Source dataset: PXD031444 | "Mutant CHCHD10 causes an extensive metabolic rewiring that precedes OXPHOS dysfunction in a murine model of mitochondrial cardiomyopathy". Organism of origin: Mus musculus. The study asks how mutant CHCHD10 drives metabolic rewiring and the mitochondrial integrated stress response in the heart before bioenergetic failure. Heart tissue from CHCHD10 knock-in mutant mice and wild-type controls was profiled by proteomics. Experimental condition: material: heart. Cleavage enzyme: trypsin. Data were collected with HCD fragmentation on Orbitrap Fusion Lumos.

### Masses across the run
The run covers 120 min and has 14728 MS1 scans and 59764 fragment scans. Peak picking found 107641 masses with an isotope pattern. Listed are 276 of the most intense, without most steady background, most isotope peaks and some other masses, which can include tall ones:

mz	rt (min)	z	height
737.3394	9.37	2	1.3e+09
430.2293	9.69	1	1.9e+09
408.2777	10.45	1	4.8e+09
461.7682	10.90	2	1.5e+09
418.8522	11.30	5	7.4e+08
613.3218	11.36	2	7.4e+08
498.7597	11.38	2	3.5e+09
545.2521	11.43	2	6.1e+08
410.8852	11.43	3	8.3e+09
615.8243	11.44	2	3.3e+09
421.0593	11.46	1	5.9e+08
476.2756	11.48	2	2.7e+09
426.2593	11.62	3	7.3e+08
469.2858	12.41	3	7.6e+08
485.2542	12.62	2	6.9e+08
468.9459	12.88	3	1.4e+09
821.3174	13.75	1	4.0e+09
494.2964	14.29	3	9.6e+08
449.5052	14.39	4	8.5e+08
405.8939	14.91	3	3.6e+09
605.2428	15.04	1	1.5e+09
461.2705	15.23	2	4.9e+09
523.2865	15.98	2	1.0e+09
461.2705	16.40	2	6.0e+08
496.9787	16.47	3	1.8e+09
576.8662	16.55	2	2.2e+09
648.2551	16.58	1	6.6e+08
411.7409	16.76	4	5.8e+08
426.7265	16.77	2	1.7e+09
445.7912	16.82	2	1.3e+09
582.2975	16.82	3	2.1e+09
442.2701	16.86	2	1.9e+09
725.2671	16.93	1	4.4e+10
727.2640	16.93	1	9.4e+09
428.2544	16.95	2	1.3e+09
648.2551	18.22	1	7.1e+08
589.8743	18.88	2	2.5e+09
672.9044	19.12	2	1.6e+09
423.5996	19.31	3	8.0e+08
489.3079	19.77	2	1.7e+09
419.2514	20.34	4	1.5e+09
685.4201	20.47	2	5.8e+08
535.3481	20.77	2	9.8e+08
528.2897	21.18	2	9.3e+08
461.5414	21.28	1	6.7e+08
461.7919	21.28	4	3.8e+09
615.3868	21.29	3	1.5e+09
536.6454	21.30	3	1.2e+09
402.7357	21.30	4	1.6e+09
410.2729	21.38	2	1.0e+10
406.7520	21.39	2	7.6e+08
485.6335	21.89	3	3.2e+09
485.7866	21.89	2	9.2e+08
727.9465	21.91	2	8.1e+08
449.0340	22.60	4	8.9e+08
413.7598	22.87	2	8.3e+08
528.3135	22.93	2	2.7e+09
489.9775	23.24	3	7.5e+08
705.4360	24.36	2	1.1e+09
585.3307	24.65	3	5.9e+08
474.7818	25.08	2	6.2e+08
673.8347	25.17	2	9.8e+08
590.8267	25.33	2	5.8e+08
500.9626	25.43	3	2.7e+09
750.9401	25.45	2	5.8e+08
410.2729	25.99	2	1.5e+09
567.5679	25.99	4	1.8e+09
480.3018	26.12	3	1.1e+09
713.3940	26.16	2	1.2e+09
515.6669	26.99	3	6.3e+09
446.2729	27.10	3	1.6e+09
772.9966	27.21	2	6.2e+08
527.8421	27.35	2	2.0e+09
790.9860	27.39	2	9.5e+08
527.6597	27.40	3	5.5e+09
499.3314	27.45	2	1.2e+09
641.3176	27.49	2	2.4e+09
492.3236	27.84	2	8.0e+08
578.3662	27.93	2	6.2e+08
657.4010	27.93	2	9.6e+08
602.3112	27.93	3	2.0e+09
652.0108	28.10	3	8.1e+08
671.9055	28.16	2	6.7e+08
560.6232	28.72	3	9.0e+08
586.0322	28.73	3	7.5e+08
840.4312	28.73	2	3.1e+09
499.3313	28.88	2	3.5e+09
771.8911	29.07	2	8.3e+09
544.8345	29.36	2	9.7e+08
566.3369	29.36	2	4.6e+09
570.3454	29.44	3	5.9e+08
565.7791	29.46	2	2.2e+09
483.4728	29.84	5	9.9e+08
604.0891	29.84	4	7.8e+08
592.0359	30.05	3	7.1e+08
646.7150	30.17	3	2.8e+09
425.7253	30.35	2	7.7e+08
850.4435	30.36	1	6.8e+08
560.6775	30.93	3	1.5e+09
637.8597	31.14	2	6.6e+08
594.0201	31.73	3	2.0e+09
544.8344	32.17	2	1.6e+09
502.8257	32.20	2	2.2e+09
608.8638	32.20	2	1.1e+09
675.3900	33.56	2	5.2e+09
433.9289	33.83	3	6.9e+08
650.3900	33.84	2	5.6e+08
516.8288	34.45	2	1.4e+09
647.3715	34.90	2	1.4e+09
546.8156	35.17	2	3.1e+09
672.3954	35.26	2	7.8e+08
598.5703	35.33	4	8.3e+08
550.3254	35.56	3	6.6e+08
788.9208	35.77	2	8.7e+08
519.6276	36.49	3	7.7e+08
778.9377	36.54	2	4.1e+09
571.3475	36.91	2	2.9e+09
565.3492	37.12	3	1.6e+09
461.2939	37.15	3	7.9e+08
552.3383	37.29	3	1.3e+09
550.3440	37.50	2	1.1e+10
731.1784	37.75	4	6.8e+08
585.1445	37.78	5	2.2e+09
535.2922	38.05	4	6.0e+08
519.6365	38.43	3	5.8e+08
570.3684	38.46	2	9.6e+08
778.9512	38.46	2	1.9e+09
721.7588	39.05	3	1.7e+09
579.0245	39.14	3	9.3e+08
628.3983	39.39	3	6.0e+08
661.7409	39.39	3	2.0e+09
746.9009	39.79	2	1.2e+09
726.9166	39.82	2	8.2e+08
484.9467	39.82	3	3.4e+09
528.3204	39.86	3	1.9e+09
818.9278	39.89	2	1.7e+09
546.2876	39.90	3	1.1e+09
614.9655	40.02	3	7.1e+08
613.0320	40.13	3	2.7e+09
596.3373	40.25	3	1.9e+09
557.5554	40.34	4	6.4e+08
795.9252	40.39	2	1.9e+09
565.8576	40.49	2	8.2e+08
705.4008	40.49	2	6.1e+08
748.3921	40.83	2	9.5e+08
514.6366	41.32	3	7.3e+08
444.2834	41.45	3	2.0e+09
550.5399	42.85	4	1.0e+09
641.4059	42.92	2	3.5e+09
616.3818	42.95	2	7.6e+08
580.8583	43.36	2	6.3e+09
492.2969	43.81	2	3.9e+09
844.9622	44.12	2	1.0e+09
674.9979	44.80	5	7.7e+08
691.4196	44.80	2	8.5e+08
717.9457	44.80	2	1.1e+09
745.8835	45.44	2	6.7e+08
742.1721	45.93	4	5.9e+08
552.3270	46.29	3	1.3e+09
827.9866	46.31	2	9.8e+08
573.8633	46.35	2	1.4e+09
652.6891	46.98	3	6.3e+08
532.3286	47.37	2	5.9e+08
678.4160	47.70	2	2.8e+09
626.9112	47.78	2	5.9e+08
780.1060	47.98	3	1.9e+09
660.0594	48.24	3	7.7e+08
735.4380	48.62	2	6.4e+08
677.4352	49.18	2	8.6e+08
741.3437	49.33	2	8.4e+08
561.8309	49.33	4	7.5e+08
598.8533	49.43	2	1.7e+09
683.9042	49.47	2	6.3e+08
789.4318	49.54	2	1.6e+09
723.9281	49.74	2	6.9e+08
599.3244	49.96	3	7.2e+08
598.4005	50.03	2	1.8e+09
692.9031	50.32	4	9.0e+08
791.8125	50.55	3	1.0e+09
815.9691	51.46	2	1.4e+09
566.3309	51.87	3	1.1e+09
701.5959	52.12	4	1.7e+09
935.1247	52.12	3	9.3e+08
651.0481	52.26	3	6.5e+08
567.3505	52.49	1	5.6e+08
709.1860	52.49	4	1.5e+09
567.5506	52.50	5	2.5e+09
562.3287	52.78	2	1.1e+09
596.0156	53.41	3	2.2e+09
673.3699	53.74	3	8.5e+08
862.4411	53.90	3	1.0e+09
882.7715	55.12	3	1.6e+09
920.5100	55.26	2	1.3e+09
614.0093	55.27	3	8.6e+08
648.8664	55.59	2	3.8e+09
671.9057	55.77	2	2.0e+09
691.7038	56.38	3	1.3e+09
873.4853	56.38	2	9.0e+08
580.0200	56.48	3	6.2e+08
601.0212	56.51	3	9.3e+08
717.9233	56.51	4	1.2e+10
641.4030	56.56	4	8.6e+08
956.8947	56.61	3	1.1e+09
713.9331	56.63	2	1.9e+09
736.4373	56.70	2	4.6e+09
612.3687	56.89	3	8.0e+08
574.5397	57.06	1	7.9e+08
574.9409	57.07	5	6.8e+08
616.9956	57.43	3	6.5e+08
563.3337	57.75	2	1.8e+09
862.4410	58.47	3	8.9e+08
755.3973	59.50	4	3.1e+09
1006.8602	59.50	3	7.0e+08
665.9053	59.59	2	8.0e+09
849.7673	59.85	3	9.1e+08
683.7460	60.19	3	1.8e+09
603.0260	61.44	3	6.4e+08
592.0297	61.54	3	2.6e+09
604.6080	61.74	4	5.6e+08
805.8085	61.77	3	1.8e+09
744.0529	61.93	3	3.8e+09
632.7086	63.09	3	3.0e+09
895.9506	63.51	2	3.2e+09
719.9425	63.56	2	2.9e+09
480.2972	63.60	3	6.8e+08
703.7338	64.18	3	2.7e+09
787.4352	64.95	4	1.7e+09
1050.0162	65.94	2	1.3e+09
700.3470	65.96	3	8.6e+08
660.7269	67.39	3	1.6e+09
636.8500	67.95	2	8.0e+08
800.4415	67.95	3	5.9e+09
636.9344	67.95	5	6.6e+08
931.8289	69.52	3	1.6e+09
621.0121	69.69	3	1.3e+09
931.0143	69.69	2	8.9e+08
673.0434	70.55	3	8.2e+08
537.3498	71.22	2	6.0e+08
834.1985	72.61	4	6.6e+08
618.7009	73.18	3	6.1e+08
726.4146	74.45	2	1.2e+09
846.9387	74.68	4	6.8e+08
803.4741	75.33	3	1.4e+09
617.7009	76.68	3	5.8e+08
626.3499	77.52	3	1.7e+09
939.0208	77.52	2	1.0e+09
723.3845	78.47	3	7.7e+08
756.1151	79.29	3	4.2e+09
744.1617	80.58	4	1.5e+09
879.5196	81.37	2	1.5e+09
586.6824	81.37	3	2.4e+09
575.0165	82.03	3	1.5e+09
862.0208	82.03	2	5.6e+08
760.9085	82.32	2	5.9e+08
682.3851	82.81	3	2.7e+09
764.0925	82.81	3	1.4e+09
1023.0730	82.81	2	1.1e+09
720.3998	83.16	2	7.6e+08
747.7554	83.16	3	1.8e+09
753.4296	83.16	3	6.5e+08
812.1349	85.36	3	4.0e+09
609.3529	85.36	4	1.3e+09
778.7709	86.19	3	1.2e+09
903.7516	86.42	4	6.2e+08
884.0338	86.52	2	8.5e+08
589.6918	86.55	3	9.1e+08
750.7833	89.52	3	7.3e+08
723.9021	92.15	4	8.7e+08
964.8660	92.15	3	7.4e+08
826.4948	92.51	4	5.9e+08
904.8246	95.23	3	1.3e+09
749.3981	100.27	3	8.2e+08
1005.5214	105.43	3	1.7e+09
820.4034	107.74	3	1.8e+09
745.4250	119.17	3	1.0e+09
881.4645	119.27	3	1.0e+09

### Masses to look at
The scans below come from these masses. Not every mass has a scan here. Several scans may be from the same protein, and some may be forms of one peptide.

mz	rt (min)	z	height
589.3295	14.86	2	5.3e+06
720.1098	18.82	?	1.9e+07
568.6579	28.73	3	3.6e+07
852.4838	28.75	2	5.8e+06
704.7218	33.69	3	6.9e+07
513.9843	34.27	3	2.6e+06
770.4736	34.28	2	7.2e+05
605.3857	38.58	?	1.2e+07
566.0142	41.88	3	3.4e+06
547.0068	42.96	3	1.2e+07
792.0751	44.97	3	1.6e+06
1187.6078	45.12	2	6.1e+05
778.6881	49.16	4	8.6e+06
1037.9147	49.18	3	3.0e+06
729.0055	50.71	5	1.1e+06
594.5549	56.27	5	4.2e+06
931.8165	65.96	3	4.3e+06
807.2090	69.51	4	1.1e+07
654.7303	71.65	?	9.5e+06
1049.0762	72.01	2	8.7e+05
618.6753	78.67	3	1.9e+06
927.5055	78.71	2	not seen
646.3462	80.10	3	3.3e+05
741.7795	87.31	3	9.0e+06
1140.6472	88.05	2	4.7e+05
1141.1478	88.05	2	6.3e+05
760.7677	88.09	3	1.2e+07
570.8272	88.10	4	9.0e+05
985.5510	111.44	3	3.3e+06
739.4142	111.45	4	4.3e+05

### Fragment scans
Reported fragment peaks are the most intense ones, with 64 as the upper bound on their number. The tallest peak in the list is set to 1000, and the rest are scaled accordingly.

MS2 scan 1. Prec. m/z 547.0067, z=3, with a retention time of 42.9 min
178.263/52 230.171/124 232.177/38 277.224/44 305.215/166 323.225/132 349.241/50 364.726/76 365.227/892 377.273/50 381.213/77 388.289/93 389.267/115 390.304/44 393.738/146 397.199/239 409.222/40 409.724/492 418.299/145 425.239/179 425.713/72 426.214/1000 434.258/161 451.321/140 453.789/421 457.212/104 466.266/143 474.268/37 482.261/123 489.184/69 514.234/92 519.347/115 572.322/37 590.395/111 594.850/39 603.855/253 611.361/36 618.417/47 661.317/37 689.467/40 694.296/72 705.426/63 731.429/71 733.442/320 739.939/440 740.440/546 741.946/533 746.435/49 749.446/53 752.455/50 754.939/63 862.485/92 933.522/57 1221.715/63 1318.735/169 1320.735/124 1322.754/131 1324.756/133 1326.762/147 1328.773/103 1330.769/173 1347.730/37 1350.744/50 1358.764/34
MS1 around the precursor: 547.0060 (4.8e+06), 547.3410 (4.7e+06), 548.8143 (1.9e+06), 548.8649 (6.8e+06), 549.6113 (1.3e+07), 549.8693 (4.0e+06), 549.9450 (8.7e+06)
Rank 1: [+304.2071]-LTVDEAVRK[+304.2071] 0.99
Peaks accounted for: 453.789 = y5^2, 733.442 = b4, 305.215 = tag ion, 418.299 = b1, 451.321 = y1, 389.267 = y4^2, 519.347 = b2, 590.395 = y2-NH3, 862.485 = b5, 1221.715 = y8, 933.522 = b6, 618.417 = b3, 390.304 = a1, 689.467 = y3-NH3, 594.850 = b8^2, 611.361 = y8^2

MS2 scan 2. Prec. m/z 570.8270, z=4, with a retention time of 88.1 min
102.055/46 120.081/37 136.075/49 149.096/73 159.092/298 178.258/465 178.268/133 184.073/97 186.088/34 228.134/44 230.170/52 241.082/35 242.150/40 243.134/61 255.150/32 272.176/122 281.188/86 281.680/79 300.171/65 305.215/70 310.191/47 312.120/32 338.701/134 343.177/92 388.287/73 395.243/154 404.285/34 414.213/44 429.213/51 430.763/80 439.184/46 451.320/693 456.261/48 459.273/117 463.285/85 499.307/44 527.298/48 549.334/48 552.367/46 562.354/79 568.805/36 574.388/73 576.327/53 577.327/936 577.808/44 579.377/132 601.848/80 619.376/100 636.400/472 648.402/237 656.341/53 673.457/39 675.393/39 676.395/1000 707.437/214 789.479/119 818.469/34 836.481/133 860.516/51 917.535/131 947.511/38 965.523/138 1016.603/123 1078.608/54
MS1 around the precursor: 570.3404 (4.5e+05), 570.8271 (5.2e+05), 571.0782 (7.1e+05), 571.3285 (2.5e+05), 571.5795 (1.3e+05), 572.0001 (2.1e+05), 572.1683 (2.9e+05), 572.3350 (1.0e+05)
Rank 1: [+304.2071]-GTNVIAGVWLEEAGQK[+304.2071] 0.99
Peaks accounted for: 676.395 = b4, 577.327 = b3, 451.320 = y1, 636.400 = y3, 159.092 = immonium W, 648.402 = a4, 707.437 = y4, 965.523 = y6, 836.481 = y5, 579.377 = y2, 917.535 = b7, 1016.603 = b8, 272.176 = internal WL-CO, 789.479 = b5, 619.376 = y3-NH3, 343.177 = internal GVW, 463.285 = b2, 562.354 = y2-NH3, 281.680 = y2-NH3^2, 305.215 = tag ion, 300.171 = internal WL, 243.134 = internal LE, 1078.608 = y7, 429.213 = internal WLE, 860.516 = b6, 456.261 = internal GVWL, 549.334 = a3, 310.191 = y3-NH3^2, 102.055 = immonium E, 228.134 = internal AGV, 414.213 = internal AGVW, 242.150 = internal IAG, 947.511 = y6-H2O, 818.469 = y5-H2O, 186.088 = internal GQ

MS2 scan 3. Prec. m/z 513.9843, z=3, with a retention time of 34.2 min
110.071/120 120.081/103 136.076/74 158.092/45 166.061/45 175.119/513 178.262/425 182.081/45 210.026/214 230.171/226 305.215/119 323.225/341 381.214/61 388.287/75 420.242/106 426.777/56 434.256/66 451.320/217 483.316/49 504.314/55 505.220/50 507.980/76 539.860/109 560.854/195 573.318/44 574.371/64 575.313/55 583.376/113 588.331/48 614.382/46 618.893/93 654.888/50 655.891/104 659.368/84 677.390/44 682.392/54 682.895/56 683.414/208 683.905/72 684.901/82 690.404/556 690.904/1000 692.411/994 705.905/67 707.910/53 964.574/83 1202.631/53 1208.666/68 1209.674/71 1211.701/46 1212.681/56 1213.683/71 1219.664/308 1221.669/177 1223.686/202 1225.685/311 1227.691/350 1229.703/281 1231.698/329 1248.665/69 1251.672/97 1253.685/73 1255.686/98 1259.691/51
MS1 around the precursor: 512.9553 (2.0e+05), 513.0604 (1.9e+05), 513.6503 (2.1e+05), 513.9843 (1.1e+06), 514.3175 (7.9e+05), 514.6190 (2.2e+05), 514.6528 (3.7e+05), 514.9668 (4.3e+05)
Rank 1: [+304.2071]-DK[+304.2071]LLSAER 0.99
Peaks accounted for: 175.119 = y1, 683.414 = b7^2, 560.854 = y7^2, 305.215 = tag ion, 583.376 = b5^2, 539.860 = b4^2, 420.242 = b1, 618.893 = b6^2, 507.980 = p-H2O^3, 574.371 = b5-H2O^2, 426.777 = b2^2, 575.313 = y5, 483.316 = b3^2, 158.092 = y1-NH3

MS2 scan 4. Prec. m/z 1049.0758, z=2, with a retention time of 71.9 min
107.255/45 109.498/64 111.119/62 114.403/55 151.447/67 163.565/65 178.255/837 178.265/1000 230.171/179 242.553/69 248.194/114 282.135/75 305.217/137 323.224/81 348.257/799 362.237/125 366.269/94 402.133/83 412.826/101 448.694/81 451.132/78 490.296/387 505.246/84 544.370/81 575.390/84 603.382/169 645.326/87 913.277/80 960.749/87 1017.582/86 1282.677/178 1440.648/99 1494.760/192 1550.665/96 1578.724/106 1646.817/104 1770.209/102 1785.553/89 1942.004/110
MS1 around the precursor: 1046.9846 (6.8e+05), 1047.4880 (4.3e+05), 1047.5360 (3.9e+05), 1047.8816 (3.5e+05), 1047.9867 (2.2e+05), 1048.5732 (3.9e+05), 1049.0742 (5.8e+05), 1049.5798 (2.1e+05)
Rank 1: unknown

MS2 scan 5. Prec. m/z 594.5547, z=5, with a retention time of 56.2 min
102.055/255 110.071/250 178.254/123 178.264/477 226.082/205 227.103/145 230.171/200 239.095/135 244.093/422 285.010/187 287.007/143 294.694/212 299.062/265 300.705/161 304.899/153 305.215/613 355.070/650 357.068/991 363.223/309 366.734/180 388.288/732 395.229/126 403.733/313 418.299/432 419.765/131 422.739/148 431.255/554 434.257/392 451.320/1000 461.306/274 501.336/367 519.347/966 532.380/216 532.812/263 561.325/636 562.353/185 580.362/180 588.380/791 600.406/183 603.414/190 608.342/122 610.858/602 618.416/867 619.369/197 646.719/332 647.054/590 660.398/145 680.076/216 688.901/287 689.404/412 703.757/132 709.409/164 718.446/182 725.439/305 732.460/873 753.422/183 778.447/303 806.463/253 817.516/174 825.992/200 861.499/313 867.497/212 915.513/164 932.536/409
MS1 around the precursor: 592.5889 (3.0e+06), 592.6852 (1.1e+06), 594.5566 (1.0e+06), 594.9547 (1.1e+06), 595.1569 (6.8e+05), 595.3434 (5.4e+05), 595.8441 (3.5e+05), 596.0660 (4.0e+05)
Rank 1: [+304.2071]-LTVNEAVK[+304.2071]EGVVGPELHHK[+304.2071] 0.99
Peaks accounted for: 451.320 = y1, 519.347 = b2, 732.460 = b4, 618.416 = b3, 588.380 = y2, 561.325 = y7^2, 305.215 = tag ion, 610.858 = y8^2, 647.054 = y12^3 M+1, 418.299 = b1, 244.093 = internal NE, 689.404 = y10^2 M+1, 932.536 = b6, 501.336 = b2-H2O, 646.719 = y12^3, 861.499 = b5, 363.223 = y3^2, 725.439 = y3, 688.901 = y10^2, 532.812 = y6^2, 102.055 = immonium E, 110.071 = immonium H, 532.380 = internal VK[+304.2071], 294.694 = y2^2, 226.082 = internal NE-H2O, 603.414 = internal AVK[+304.2071], 562.353 = internal K[+304.2071]E, 600.406 = b3-H2O, 753.422 = y11^2, 718.446 = internal VK[+304.2071]EG, 915.513 = b6-NH3, 660.398 = y9^2, 227.103 = internal PE, 419.765 = y4^2
Likely co-fragmented peptide: [+304.2071]-VM[+15.9949]GLGLSPEEK[+304.2071], 3+, precursor 595.34. Ions: 580.362 = y2, 608.342 = b3, 709.409 = y3, 778.447 = b5, 806.463 = y4

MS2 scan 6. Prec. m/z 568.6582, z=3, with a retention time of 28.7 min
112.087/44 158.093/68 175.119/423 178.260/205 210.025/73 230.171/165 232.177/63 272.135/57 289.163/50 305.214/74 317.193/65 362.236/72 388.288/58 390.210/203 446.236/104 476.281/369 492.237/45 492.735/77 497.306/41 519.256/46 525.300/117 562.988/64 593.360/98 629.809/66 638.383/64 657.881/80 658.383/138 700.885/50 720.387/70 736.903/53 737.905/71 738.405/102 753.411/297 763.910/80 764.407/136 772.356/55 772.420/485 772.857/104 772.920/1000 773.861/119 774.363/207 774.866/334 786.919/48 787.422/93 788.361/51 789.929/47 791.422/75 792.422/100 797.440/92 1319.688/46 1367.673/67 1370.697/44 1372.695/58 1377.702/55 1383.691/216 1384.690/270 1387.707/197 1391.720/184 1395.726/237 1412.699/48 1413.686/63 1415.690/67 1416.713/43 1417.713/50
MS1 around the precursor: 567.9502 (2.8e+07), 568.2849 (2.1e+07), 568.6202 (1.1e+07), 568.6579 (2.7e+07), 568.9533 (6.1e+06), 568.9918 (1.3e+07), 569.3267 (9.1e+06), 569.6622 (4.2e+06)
Rank 1: [+304.2071]-GYLDK[+304.2071]ETNR 0.99
Peaks accounted for: 175.119 = y1, 476.281 = y5^2, 753.411 = b4, 390.210 = y3, 525.300 = b2, 593.360 = b5^2, 657.881 = b6^2, 305.214 = tag ion, 362.236 = b1, 158.093 = y1-NH3, 562.988 = p-NH3^3, 638.383 = b3, 272.135 = y2-NH3, 289.163 = y2, 519.256 = y4, 112.087 = immonium R-NH3, 497.306 = a2

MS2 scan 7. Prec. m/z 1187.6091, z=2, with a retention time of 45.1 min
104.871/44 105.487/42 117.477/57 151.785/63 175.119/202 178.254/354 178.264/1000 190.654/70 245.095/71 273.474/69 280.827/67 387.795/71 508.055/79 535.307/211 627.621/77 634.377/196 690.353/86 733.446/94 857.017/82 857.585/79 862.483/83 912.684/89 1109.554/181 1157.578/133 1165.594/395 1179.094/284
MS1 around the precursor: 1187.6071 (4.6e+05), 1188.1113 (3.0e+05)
Rank 1: [+304.2071]-TEVVETTQVYTEEETRR 0.90
Peaks accounted for: 1179.094 = p-NH3^2, 535.307 = b2, 175.119 = y1, 634.377 = b3, 733.446 = b4, 690.353 = y5, 862.483 = b5

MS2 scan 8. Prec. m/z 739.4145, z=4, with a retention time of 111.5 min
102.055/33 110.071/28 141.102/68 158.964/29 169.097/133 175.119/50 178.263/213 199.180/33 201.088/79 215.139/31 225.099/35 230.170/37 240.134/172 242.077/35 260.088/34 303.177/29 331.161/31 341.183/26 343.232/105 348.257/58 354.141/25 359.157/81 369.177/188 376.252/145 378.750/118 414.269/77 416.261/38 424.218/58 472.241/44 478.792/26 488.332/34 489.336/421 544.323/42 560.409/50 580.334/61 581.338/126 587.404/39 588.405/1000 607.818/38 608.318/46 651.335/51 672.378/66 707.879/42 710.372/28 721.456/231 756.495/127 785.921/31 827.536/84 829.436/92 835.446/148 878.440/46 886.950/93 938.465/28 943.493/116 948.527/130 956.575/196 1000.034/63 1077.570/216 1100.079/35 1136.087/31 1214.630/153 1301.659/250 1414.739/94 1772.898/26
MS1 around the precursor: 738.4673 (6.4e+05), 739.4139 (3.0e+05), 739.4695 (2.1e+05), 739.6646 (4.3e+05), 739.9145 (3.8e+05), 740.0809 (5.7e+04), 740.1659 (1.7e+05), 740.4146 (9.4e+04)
Rank 1: [+304.2071]-ALVPAAELLDSGVISHELYQQLQR 0.99
Peaks accounted for: 588.405 = b3, 489.336 = b2, 1301.659 = y10, 1077.570 = y8, 956.575 = b7, 369.177 = internal PAAE, 240.134 = internal PAA, 1214.630 = y9, 835.446 = y6, 376.252 = b1, 169.097 = internal PA, 948.527 = y7, 756.495 = b5, 943.493 = y16^2, 1414.739 = y11, 886.950 = y15^2, 829.436 = y14^2, 827.536 = b6, 359.157 = internal DSGV, 201.088 = internal AE, 141.102 = internal PA-CO, 672.378 = y5, 1000.034 = y17^2, 348.257 = a1, 651.335 = y10^2, 560.409 = a3, 175.119 = y1, 878.440 = y15-NH3^2, 608.318 = y9^2 M+1, 707.879 = y11^2, 544.323 = y4, 607.818 = y9^2, 416.261 = y3, 242.077 = internal DSG-H2O, 1100.079 = y19^2, 225.099 = internal SH, 260.088 = internal DSG, 102.055 = immonium E, 785.921 = y13^2, 303.177 = y2, 110.071 = immonium H, 1772.898 = y15, 354.141 = internal SHE

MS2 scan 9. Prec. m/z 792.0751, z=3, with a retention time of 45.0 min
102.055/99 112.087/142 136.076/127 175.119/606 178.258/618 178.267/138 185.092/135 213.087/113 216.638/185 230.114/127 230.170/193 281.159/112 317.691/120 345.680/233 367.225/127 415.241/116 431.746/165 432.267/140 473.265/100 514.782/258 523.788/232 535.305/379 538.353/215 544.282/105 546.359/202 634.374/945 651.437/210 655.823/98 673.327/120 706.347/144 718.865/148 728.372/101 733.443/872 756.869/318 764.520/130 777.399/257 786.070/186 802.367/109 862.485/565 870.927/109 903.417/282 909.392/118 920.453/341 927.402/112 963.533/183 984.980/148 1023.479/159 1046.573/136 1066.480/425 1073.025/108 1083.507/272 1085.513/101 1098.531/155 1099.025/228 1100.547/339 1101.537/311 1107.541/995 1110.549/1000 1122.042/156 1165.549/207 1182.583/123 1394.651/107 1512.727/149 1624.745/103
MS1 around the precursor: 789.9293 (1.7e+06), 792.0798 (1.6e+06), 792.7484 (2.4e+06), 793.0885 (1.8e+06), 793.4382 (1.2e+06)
Same neutral mass as scan 7, in a different charge state and at about the same time. The peaks in common include that scan's b2, b3, b4, b5 and y1.
Rank 1: [+304.2071]-TEVVETTQVYTEEETRR 0.99
Peaks accounted for: 634.374 = b3, 733.443 = b4, 175.119 = y1, 862.485 = b5, 1066.480 = y8-NH3, 535.305 = b2, 1100.547 = b16^2, 756.869 = y12^2, 903.417 = y7-NH3, 1083.507 = y8, 345.680 = y5^2, 1165.549 = y9-NH3, 786.070 = p-H2O^3, 216.638 = y3^2, 963.533 = b6, 1512.727 = y12, 984.980 = y16^2, 706.347 = y11^2, 112.087 = immonium R-NH3, 432.267 = y3, 1046.573 = b7-H2O, 230.114 = internal TQ, 136.076 = immonium Y, 1182.583 = y9, 673.327 = y5-NH3, 415.241 = y3-NH3, 281.159 = y4^2, 870.927 = y14^2, 802.367 = y6-NH3, 1394.651 = y11-NH3, 544.282 = y4-NH3, 1624.745 = y13-NH3, 102.055 = immonium E, 655.823 = y10^2

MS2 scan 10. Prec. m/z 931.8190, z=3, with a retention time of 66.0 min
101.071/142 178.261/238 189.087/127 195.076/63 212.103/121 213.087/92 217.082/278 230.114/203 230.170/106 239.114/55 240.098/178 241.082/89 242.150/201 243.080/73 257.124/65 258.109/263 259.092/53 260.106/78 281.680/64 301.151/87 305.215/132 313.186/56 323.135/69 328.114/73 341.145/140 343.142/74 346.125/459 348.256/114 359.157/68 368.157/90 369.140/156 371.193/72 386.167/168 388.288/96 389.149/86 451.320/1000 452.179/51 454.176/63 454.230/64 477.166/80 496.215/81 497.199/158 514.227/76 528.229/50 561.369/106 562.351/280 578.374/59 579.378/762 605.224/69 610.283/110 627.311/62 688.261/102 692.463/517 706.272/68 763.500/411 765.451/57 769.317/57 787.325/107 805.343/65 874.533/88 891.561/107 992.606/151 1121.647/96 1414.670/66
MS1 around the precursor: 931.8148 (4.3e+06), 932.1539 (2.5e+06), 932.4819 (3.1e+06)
Rank 1: SEEMQTVQQEQILQETQALQK[+304.2071] 0.99
Peaks accounted for: 451.320 = y1, 579.378 = y2, 692.463 = y3, 346.125 = b3, 763.500 = y4, 562.351 = y2-NH3, 217.082 = b2, 258.109 = internal QE, 230.114 = internal QT, 242.150 = internal QI, 240.098 = internal QE-H2O, 386.167 = internal QQE, 992.606 = y6, 101.071 = immonium Q, 341.145 = internal QET-H2O, 305.215 = tag ion, 189.087 = a2, 212.103 = internal QT-H2O, 787.325 = b7-H2O, 891.561 = y5, 561.369 = y2-H2O, 688.261 = b6-H2O, 1121.647 = y7, 368.157 = internal QQE-H2O, 241.082 = internal EE-H2O, 874.533 = y5-NH3, 301.151 = internal TQA, 389.149 = internal EMQ, 477.166 = b4, 260.106 = internal MQ, 514.227 = internal QQEQ, 328.114 = b3-H2O, 371.193 = internal EQI, 605.224 = b5, 706.272 = b6, 359.157 = internal QET, 257.124 = internal QQ, 805.343 = b7, 281.680 = y2-NH3^2, 313.186 = internal QAL, 259.092 = internal EE

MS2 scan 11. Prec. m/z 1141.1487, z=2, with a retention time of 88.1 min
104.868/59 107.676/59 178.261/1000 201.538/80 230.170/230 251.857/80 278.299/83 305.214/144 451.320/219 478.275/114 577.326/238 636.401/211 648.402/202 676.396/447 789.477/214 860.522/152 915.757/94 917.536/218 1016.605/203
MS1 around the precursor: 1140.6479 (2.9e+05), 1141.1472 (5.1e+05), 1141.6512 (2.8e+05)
Rank 1: [+304.2071]-GTNVIAGVWLEEAGQK[+304.2071] via the M+1 peak 0.99
Peaks accounted for: 676.396 = b4, 577.326 = b3, 451.320 = y1, 917.536 = b7, 789.477 = b5, 636.401 = y3, 1016.605 = b8, 648.402 = a4, 860.522 = b6, 305.214 = tag ion

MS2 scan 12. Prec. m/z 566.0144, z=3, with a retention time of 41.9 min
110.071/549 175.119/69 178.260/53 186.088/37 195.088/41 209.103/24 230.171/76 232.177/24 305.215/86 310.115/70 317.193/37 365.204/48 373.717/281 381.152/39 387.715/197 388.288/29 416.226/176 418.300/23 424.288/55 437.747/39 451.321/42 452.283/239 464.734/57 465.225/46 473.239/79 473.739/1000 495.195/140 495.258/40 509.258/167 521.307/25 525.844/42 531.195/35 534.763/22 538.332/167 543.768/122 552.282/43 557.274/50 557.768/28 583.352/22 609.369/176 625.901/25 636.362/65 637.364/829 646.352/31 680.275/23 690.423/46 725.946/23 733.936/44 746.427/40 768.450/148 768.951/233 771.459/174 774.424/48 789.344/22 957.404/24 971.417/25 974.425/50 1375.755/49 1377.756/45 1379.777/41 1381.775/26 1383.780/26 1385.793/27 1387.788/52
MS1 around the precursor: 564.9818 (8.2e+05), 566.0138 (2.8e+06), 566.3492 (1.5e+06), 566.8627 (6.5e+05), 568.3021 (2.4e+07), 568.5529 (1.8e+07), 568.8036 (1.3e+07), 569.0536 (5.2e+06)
Rank 1: [+304.2071]-LK[+304.2071]AEVTEAAR 0.90
Peaks accounted for: 305.215 = tag ion, 175.119 = y1, 690.423 = b7^2, 525.844 = b4^2, 317.193 = y3, 646.352 = y6, 625.901 = b6^2, 725.946 = b8^2, 418.300 = b1

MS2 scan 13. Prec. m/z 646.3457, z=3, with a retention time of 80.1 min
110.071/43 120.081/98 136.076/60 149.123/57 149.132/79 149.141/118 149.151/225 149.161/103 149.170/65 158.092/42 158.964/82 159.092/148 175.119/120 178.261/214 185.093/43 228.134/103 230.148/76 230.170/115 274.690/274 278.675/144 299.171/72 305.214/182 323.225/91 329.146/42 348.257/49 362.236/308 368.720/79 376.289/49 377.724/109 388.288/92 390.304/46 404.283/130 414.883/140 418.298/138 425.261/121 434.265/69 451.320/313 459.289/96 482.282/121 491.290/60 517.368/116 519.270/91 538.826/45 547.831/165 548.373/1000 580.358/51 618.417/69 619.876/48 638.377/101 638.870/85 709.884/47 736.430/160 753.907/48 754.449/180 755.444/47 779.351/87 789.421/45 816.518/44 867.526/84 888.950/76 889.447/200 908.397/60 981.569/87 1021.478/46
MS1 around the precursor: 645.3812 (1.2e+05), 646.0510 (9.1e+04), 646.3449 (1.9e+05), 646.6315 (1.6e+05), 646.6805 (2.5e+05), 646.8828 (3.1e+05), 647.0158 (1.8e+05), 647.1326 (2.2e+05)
Rank 1: [+304.2071]-NLREVLEMESAWR 0.85
Peaks accounted for: 305.214 = tag ion, 159.092 = immonium W, 175.119 = y1, 519.270 = y4, 779.351 = y6, 908.397 = y7, 709.884 = b9^2, 1021.478 = y8, 158.092 = y1-NH3

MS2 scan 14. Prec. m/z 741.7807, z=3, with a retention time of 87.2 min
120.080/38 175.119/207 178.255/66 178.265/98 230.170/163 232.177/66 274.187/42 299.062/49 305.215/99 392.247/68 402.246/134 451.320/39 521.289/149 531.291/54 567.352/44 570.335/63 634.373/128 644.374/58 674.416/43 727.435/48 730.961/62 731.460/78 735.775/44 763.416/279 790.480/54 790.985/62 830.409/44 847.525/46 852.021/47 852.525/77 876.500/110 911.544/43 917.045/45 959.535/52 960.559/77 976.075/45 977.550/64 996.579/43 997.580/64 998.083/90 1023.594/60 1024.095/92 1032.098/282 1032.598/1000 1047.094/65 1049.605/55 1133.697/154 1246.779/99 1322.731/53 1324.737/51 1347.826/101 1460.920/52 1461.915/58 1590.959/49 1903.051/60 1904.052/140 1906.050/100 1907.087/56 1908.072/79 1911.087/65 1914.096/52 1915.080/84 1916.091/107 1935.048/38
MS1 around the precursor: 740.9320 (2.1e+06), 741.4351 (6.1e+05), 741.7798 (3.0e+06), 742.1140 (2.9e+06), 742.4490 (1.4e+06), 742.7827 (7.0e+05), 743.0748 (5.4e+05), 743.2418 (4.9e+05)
Rank 1: [+304.2071]-SELELTLGK[+304.2071]LEQVR 0.99
Peaks accounted for: 763.416 = b4, 175.119 = y1, 1133.697 = y7, 521.289 = b2, 402.246 = y3, 634.373 = b3, 876.500 = b5, 1347.826 = y9, 1246.779 = y8, 305.215 = tag ion, 731.460 = y10^2 M+1, 852.525 = y12^2 M+1, 392.247 = b1, 977.550 = b6, 730.961 = y10^2, 790.985 = b9^2 M+1, 644.374 = y5, 1461.915 = y10 M+1, 790.480 = b9^2, 531.291 = y4, 1460.920 = y10, 959.535 = b6-H2O, 852.021 = y12^2, 567.352 = y7^2, 735.775 = p-H2O^3, 911.544 = b11^2, 674.416 = y9^2, 274.187 = y2

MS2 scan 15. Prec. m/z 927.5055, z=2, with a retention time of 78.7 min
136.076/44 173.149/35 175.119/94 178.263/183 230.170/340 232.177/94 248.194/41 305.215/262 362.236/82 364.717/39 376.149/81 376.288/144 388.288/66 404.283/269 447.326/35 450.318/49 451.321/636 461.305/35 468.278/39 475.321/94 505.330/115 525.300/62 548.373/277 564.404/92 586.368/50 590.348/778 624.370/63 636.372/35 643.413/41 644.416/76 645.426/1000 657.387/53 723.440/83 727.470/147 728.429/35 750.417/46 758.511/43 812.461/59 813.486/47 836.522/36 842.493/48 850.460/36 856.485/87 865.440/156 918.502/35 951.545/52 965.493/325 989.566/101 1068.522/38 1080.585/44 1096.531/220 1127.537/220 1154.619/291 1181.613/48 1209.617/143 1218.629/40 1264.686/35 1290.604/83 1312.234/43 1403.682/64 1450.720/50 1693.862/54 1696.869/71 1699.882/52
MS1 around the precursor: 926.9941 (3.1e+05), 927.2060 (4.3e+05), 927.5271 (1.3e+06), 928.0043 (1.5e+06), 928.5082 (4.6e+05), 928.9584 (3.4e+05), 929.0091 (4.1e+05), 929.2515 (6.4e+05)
Rank 1: [+304.2071]-VTMNDFDYLK[+304.2071] 0.99
Peaks accounted for: 451.321 = y1, 404.283 = b1, 305.215 = tag ion, 1127.537 = b7, 865.440 = b5, 727.470 = y3, 376.288 = a1, 505.330 = b2, 989.566 = y5, 564.404 = y2, 1290.604 = b8, 1403.682 = b9, 1450.720 = y9, 842.493 = y4, 750.417 = b4, 136.076 = immonium Y, 1218.629 = y7, 918.502 = p-H2O^2, 636.372 = b3
Likely co-fragmented peptide: [+304.2071]-YGVVLDEIK[+304.2071]PSSAPELQAVR, 3+, precursor 927.20. Ions: 175.119 = y1, 525.300 = b2, 586.368 = y5, 624.370 = b3, 723.440 = b4, 812.461 = y7, 836.522 = b5, 951.545 = b6, 1080.585 = b7, 1154.619 = y11

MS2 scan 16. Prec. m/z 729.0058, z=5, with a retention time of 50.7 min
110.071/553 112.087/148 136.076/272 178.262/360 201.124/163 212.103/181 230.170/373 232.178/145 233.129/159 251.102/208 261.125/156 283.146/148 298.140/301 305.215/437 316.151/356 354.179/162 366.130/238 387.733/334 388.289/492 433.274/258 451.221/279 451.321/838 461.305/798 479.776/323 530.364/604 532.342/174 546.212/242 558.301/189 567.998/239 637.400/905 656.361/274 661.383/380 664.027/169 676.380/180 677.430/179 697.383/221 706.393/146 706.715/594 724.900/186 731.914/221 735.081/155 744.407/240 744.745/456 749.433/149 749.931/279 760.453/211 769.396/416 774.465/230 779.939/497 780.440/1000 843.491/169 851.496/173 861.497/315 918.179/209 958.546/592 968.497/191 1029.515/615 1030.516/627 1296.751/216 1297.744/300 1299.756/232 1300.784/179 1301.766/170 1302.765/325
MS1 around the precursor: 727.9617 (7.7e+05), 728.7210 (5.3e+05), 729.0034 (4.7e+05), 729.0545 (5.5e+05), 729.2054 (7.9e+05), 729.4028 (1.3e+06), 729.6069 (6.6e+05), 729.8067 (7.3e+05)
Rank 1: [+304.2071]-QVEVTVHK[+304.2071]GDQC[+57.0215]QLVGPAQPSHWK[+304.2071] 0.99
Peaks accounted for: 637.400 = y2, 451.321 = y1, 706.715 = b13^3, 958.546 = y5, 110.071 = immonium H, 744.745 = b14^3 M+1, 305.215 = tag ion, 661.383 = b3, 387.733 = y3^2, 479.776 = y5^2, 861.497 = b5, 656.361 = y9^2, 433.274 = b1, 744.407 = b14^3, 567.998 = b10^3, 774.465 = y3, 697.383 = y10-NH3^2, 760.453 = b4, 532.342 = b2, 851.496 = b10^2, 664.027 = b12^3, 843.491 = b5-H2O, 354.179 = internal GPAQ

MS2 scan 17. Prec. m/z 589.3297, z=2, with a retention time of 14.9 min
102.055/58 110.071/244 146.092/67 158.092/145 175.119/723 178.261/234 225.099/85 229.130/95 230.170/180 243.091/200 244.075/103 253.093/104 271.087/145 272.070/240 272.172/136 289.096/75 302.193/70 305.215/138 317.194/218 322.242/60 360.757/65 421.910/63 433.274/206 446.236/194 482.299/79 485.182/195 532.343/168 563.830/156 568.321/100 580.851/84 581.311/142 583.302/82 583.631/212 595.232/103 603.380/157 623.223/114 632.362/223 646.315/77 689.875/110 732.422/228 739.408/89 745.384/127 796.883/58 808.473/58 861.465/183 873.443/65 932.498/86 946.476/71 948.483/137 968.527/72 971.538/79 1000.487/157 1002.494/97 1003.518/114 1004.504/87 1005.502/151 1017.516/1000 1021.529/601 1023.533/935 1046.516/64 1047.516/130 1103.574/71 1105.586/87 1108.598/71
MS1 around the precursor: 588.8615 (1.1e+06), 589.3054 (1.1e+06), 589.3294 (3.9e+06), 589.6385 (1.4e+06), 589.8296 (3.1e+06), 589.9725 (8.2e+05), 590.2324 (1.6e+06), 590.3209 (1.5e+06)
Rank 1: [+304.2071]-QVAEEAAR 0.99
Peaks accounted for: 175.119 = y1, 732.422 = b4, 317.194 = y3, 433.274 = b1, 446.236 = y4, 861.465 = b5, 532.343 = b2, 603.380 = b3, 158.092 = y1-NH3, 305.215 = tag ion, 745.384 = y7, 229.130 = y2-NH3, 932.498 = b6, 646.315 = y6, 102.055 = immonium E

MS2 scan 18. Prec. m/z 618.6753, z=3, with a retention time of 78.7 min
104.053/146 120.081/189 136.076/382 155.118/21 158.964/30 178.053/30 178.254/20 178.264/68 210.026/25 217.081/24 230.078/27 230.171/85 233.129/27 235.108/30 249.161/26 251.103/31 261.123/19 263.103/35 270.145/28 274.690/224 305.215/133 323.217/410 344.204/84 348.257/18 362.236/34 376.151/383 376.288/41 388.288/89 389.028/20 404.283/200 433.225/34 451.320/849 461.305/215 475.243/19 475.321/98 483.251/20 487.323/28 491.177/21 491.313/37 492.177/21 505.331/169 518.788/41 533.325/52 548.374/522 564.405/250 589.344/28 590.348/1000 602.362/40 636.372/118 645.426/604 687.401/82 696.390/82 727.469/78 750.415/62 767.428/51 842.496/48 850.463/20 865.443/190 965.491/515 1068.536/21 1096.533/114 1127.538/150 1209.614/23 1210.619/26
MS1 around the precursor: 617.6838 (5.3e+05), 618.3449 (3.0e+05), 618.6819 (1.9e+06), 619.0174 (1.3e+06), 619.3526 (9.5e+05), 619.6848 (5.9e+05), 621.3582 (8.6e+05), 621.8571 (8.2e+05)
Same neutral mass as scan 15, at another charge and at about the same time. The peaks in common include scan 15's b3, b4, b5, b7, y1, y2, y3 and y4.
Rank 1: [+304.2071]-VTMNDFDYLK[+304.2071] 0.90
Peaks accounted for: 451.320 = y1, 136.076 = immonium Y, 564.405 = y2, 404.283 = b1, 865.443 = b5, 120.081 = immonium F, 505.331 = b2, 1127.538 = b7, 104.053 = immonium M, 305.215 = tag ion, 636.372 = b3, 727.469 = y3, 750.415 = b4, 842.496 = y4, 376.288 = a1, 487.323 = b2-H2O

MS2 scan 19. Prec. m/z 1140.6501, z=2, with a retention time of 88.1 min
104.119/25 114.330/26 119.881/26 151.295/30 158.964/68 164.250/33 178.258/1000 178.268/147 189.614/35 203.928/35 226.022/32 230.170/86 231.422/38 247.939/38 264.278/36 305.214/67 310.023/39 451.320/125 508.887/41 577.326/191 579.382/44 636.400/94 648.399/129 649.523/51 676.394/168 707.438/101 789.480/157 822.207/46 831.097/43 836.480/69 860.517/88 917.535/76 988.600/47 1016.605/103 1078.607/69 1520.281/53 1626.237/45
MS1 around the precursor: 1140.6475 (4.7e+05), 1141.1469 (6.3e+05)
The same neutral mass as scan 2, in a different charge state and at about the same time. Shared peaks include that scan's b7, b8, y1, y2, y3, y4, y5 and y7.
Rank 1: [+304.2071]-GTNVIAGVWLEEAGQK[+304.2071] 0.99
Peaks accounted for: 577.326 = b3, 676.394 = b4, 789.480 = b5, 648.399 = a4, 451.320 = y1, 1016.605 = b8, 707.438 = y4, 636.400 = y3, 860.517 = b6, 917.535 = b7, 836.480 = y5, 1078.607 = y7, 305.214 = tag ion, 579.382 = y2

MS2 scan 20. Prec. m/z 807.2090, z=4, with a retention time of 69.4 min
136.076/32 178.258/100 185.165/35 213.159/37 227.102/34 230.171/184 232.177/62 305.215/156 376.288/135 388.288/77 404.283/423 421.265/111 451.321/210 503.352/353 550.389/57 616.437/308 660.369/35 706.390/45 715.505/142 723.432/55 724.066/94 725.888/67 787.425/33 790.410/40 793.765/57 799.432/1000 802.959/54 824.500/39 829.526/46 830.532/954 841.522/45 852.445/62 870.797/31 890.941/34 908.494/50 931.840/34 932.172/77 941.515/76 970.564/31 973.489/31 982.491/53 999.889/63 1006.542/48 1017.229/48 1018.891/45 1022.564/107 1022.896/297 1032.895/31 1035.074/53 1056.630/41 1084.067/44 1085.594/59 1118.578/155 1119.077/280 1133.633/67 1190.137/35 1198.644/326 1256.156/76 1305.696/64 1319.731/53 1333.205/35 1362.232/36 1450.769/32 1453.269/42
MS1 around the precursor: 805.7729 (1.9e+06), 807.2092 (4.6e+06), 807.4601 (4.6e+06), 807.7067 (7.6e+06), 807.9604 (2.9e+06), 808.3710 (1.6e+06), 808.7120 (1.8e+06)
Rank 1: [+304.2071]-VVIVDPETGK[+304.2071]EMSVYEAYRK[+304.2071] 0.99
Peaks accounted for: 799.432 = y15^3, 830.532 = b5, 404.283 = b1, 503.352 = b2, 1198.644 = y15^2, 616.437 = b3, 451.321 = y1, 305.215 = tag ion, 715.505 = b4, 376.288 = a1, 421.265 = y4^2, 724.066 = y13^3, 941.515 = y19^3, 1256.156 = y16^2, 725.888 = y9^2, 1133.633 = y6, 1305.696 = y17^2, 1085.594 = y13^2, 1319.731 = y8, 1035.074 = y12^2, 908.494 = y18^3, 841.522 = y4, 706.390 = y19^4, 1056.630 = b7, 790.410 = y10^2, 824.500 = y4-NH3, 213.159 = internal VI, 1362.232 = y18^2, 185.165 = internal VI-CO, 1190.137 = y15-NH3^2, 660.369 = y8^2, 227.102 = internal PE, 1450.769 = y9, 136.076 = immonium Y, 870.797 = y17^3, 970.564 = y5

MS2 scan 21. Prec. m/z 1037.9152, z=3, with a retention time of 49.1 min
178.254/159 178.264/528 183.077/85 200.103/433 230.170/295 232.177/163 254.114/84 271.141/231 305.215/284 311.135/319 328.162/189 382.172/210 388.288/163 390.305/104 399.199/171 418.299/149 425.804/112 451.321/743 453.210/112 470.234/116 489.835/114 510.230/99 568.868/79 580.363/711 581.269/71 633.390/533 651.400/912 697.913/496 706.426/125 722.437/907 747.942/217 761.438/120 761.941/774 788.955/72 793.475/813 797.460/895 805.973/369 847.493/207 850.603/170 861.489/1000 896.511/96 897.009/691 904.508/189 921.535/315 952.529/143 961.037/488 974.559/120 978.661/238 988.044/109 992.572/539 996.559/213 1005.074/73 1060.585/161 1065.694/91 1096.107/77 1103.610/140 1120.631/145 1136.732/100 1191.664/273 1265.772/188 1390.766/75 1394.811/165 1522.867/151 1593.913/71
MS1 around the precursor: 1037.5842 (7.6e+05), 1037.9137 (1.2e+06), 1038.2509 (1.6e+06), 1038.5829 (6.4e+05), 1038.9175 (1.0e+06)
Rank 1: [+304.2071]-LK[+304.2071]QSAEEQAQAQAQAQAAAEK[+304.2071] 0.99
Peaks accounted for: 861.489 = b10^2, 651.400 = y3, 722.437 = y4, 797.460 = b9^2, 793.475 = y5, 761.941 = b8^2, 451.321 = y1, 580.363 = y2, 897.009 = b11^2, 992.572 = y7, 633.390 = b6^2, 697.913 = b7^2, 961.037 = b12^2, 200.103 = internal QA, 921.535 = y6, 305.215 = tag ion, 1191.664 = y9, 978.661 = b3, 271.141 = internal AQA, 996.559 = b13^2, 904.508 = y6-NH3, 328.162 = internal QAQ, 1265.772 = b6, 399.199 = internal QAQA, 850.603 = b2, 1394.811 = b7, 1060.585 = b14^2, 1522.867 = b8, 418.299 = b1, 1120.631 = y8, 952.529 = b12-NH3^2, 1103.610 = y8-NH3, 974.559 = y7-H2O, 489.835 = b3^2, 425.804 = b2^2, 988.044 = b13-NH3^2, 390.305 = a1, 1136.732 = b5, 1065.694 = b4, 568.868 = b5^2, 1096.107 = b15^2, 1390.766 = y11, 1593.913 = b9

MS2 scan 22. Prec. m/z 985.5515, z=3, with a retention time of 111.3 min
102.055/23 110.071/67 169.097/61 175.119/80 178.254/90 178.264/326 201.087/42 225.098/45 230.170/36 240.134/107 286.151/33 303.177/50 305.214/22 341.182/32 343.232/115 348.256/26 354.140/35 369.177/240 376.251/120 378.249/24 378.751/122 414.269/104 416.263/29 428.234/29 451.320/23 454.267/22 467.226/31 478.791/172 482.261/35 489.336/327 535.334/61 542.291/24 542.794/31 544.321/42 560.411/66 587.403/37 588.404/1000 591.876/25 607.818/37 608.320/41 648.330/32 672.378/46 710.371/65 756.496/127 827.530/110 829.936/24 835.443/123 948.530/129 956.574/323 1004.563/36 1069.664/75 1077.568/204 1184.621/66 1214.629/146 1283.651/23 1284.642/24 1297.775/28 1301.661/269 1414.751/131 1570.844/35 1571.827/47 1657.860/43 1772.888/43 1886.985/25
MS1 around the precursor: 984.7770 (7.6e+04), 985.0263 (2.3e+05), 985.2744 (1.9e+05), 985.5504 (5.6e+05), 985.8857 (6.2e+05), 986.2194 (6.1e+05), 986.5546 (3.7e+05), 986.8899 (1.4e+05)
The same neutral mass as scan 8, in a different charge state and at about the same time. Shared peaks include scan 8's y6, y7, y8, y9, y9^2, y10, y11 and y15.
Rank 1: [+304.2071]-ALVPAAELLDSGVISHELYQQLQR 0.99
Peaks accounted for: 588.404 = b3, 489.336 = b2, 956.574 = b7, 1301.661 = y10, 369.177 = internal PAAE, 1077.568 = y8, 1214.629 = y9, 1414.751 = y11, 948.530 = y7, 756.496 = b5, 835.443 = y6, 376.251 = b1, 827.530 = b6, 240.134 = internal PAA, 175.119 = y1, 1069.664 = b8, 110.071 = immonium H, 560.411 = a3, 169.097 = internal PA, 303.177 = y2, 672.378 = y5, 225.098 = internal SH, 1657.860 = y14, 1772.888 = y15, 544.321 = y4, 201.087 = internal AE, 608.320 = y9^2 M+1, 607.818 = y9^2, 1570.844 = y13, 482.261 = internal PAAEL, 354.140 = internal SHE, 286.151 = y2-NH3, 467.226 = internal ISHE, 416.263 = y3, 1297.775 = b10, 348.256 = a1, 1284.642 = y10-NH3, 1283.651 = y10-H2O, 102.055 = immonium E, 305.214 = tag ion

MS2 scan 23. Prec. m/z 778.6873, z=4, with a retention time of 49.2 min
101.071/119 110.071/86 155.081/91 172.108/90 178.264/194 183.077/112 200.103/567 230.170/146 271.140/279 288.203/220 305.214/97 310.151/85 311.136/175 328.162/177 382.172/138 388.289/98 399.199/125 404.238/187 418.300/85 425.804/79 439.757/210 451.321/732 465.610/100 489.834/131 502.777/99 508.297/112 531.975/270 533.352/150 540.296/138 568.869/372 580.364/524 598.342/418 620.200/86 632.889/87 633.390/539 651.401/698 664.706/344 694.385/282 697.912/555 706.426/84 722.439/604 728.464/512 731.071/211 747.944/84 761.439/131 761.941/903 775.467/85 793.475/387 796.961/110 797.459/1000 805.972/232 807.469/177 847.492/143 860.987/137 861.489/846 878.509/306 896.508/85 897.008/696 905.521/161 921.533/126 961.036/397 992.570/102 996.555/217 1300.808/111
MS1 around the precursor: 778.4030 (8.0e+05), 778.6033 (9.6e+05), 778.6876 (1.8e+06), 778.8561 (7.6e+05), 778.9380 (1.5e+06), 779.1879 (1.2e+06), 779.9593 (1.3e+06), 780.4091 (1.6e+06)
The same neutral mass as scan 21, at another charge and at about the same time. Recurring here: scan 21's b13^2, y1, y2, y3, y4, y5, y6 and y7.
Rank 1: [+304.2071]-LK[+304.2071]QSAEEQAQAQAQAQAAAEK[+304.2071] 0.99
Peaks accounted for: 797.459 = b9^2, 761.941 = b8^2, 861.489 = b10^2, 451.321 = y1, 651.401 = y3, 897.008 = b11^2, 722.439 = y4, 200.103 = internal QA, 697.912 = b7^2, 633.390 = b6^2, 580.364 = y2, 961.036 = b12^2, 793.475 = y5, 568.869 = b5^2, 271.140 = internal AQA, 996.555 = b13^2, 328.162 = internal QAQ, 533.352 = b4^2, 489.834 = b3^2, 921.533 = y6, 399.199 = internal QAQA, 101.071 = immonium Q, 992.570 = y7, 305.214 = tag ion, 172.108 = internal QA-CO, 418.300 = b1, 775.467 = y5-H2O, 425.804 = b2^2

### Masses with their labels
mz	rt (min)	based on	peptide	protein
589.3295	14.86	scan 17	[+304.2071]-QVAEEAAR	Plec
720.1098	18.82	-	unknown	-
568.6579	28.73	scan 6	[+304.2071]-GYLDK[+304.2071]ETNR	Plec
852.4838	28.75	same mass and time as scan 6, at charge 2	[+304.2071]-GYLDK[+304.2071]ETNR	Plec
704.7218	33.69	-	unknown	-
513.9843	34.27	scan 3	[+304.2071]-DK[+304.2071]LLSAER	Plec
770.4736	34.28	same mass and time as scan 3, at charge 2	[+304.2071]-DK[+304.2071]LLSAER	Plec
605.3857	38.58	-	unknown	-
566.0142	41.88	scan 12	[+304.2071]-LK[+304.2071]AEVTEAAR	Plec
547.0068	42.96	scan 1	[+304.2071]-LTVDEAVRK[+304.2071]	Plec
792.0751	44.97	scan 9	[+304.2071]-TEVVETTQVYTEEETRR	Plec
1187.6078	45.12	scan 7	[+304.2071]-TEVVETTQVYTEEETRR	Plec
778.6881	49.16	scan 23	[+304.2071]-LK[+304.2071]QSAEEQAQAQAQAQAAAEK[+304.2071]	Plec
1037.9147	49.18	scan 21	[+304.2071]-LK[+304.2071]QSAEEQAQAQAQAQAAAEK[+304.2071]	Plec
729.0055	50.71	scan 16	[+304.2071]-QVEVTVHK[+304.2071]GDQC[+57.0215]QLVGPAQPSHWK[+304.2071]	Plec
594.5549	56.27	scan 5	[+304.2071]-LTVNEAVK[+304.2071]EGVVGPELHHK[+304.2071]	Plec
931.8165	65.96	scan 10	SEEMQTVQQEQILQETQALQK[+304.2071]	Plec
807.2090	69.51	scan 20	[+304.2071]-VVIVDPETGK[+304.2071]EMSVYEAYRK[+304.2071]	Plec
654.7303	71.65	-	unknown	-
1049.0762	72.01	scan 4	unknown	-
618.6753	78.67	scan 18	[+304.2071]-VTMNDFDYLK[+304.2071]	Akt2
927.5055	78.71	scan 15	[+304.2071]-VTMNDFDYLK[+304.2071]	Akt2
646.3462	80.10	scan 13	[+304.2071]-NLREVLEMESAWR	Plec
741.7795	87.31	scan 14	[+304.2071]-SELELTLGK[+304.2071]LEQVR	Plec
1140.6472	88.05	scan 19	[+304.2071]-GTNVIAGVWLEEAGQK[+304.2071]	Plec
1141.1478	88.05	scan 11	[+304.2071]-GTNVIAGVWLEEAGQK[+304.2071] via the M+1 peak	Plec
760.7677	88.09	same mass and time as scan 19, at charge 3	[+304.2071]-GTNVIAGVWLEEAGQK[+304.2071]	Plec
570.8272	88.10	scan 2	[+304.2071]-GTNVIAGVWLEEAGQK[+304.2071]	Plec
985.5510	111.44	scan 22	[+304.2071]-ALVPAAELLDSGVISHELYQQLQR	Plec
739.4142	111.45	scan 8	[+304.2071]-ALVPAAELLDSGVISHELYQQLQR	Plec

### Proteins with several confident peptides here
- Scans 1, 2, 3, 5, 6, 7, 8, 9, 10, 11, 12, 13, 14, 16, 17, 19, 20, 21, 22 and 23: 15 peptides of Plectin (Plec, Q9QXS1). These scans cover residues 962-985, 1210-1223, 2262-2282, 2357-2366, 2420-2427, 2618-2638, 2892-2910, 3123-3146, 3166-3181, 3305-3313, 3693-3709, 3816-3828, 3886-3894, 4146-4153 and 4285-4304 of its 4691 residues.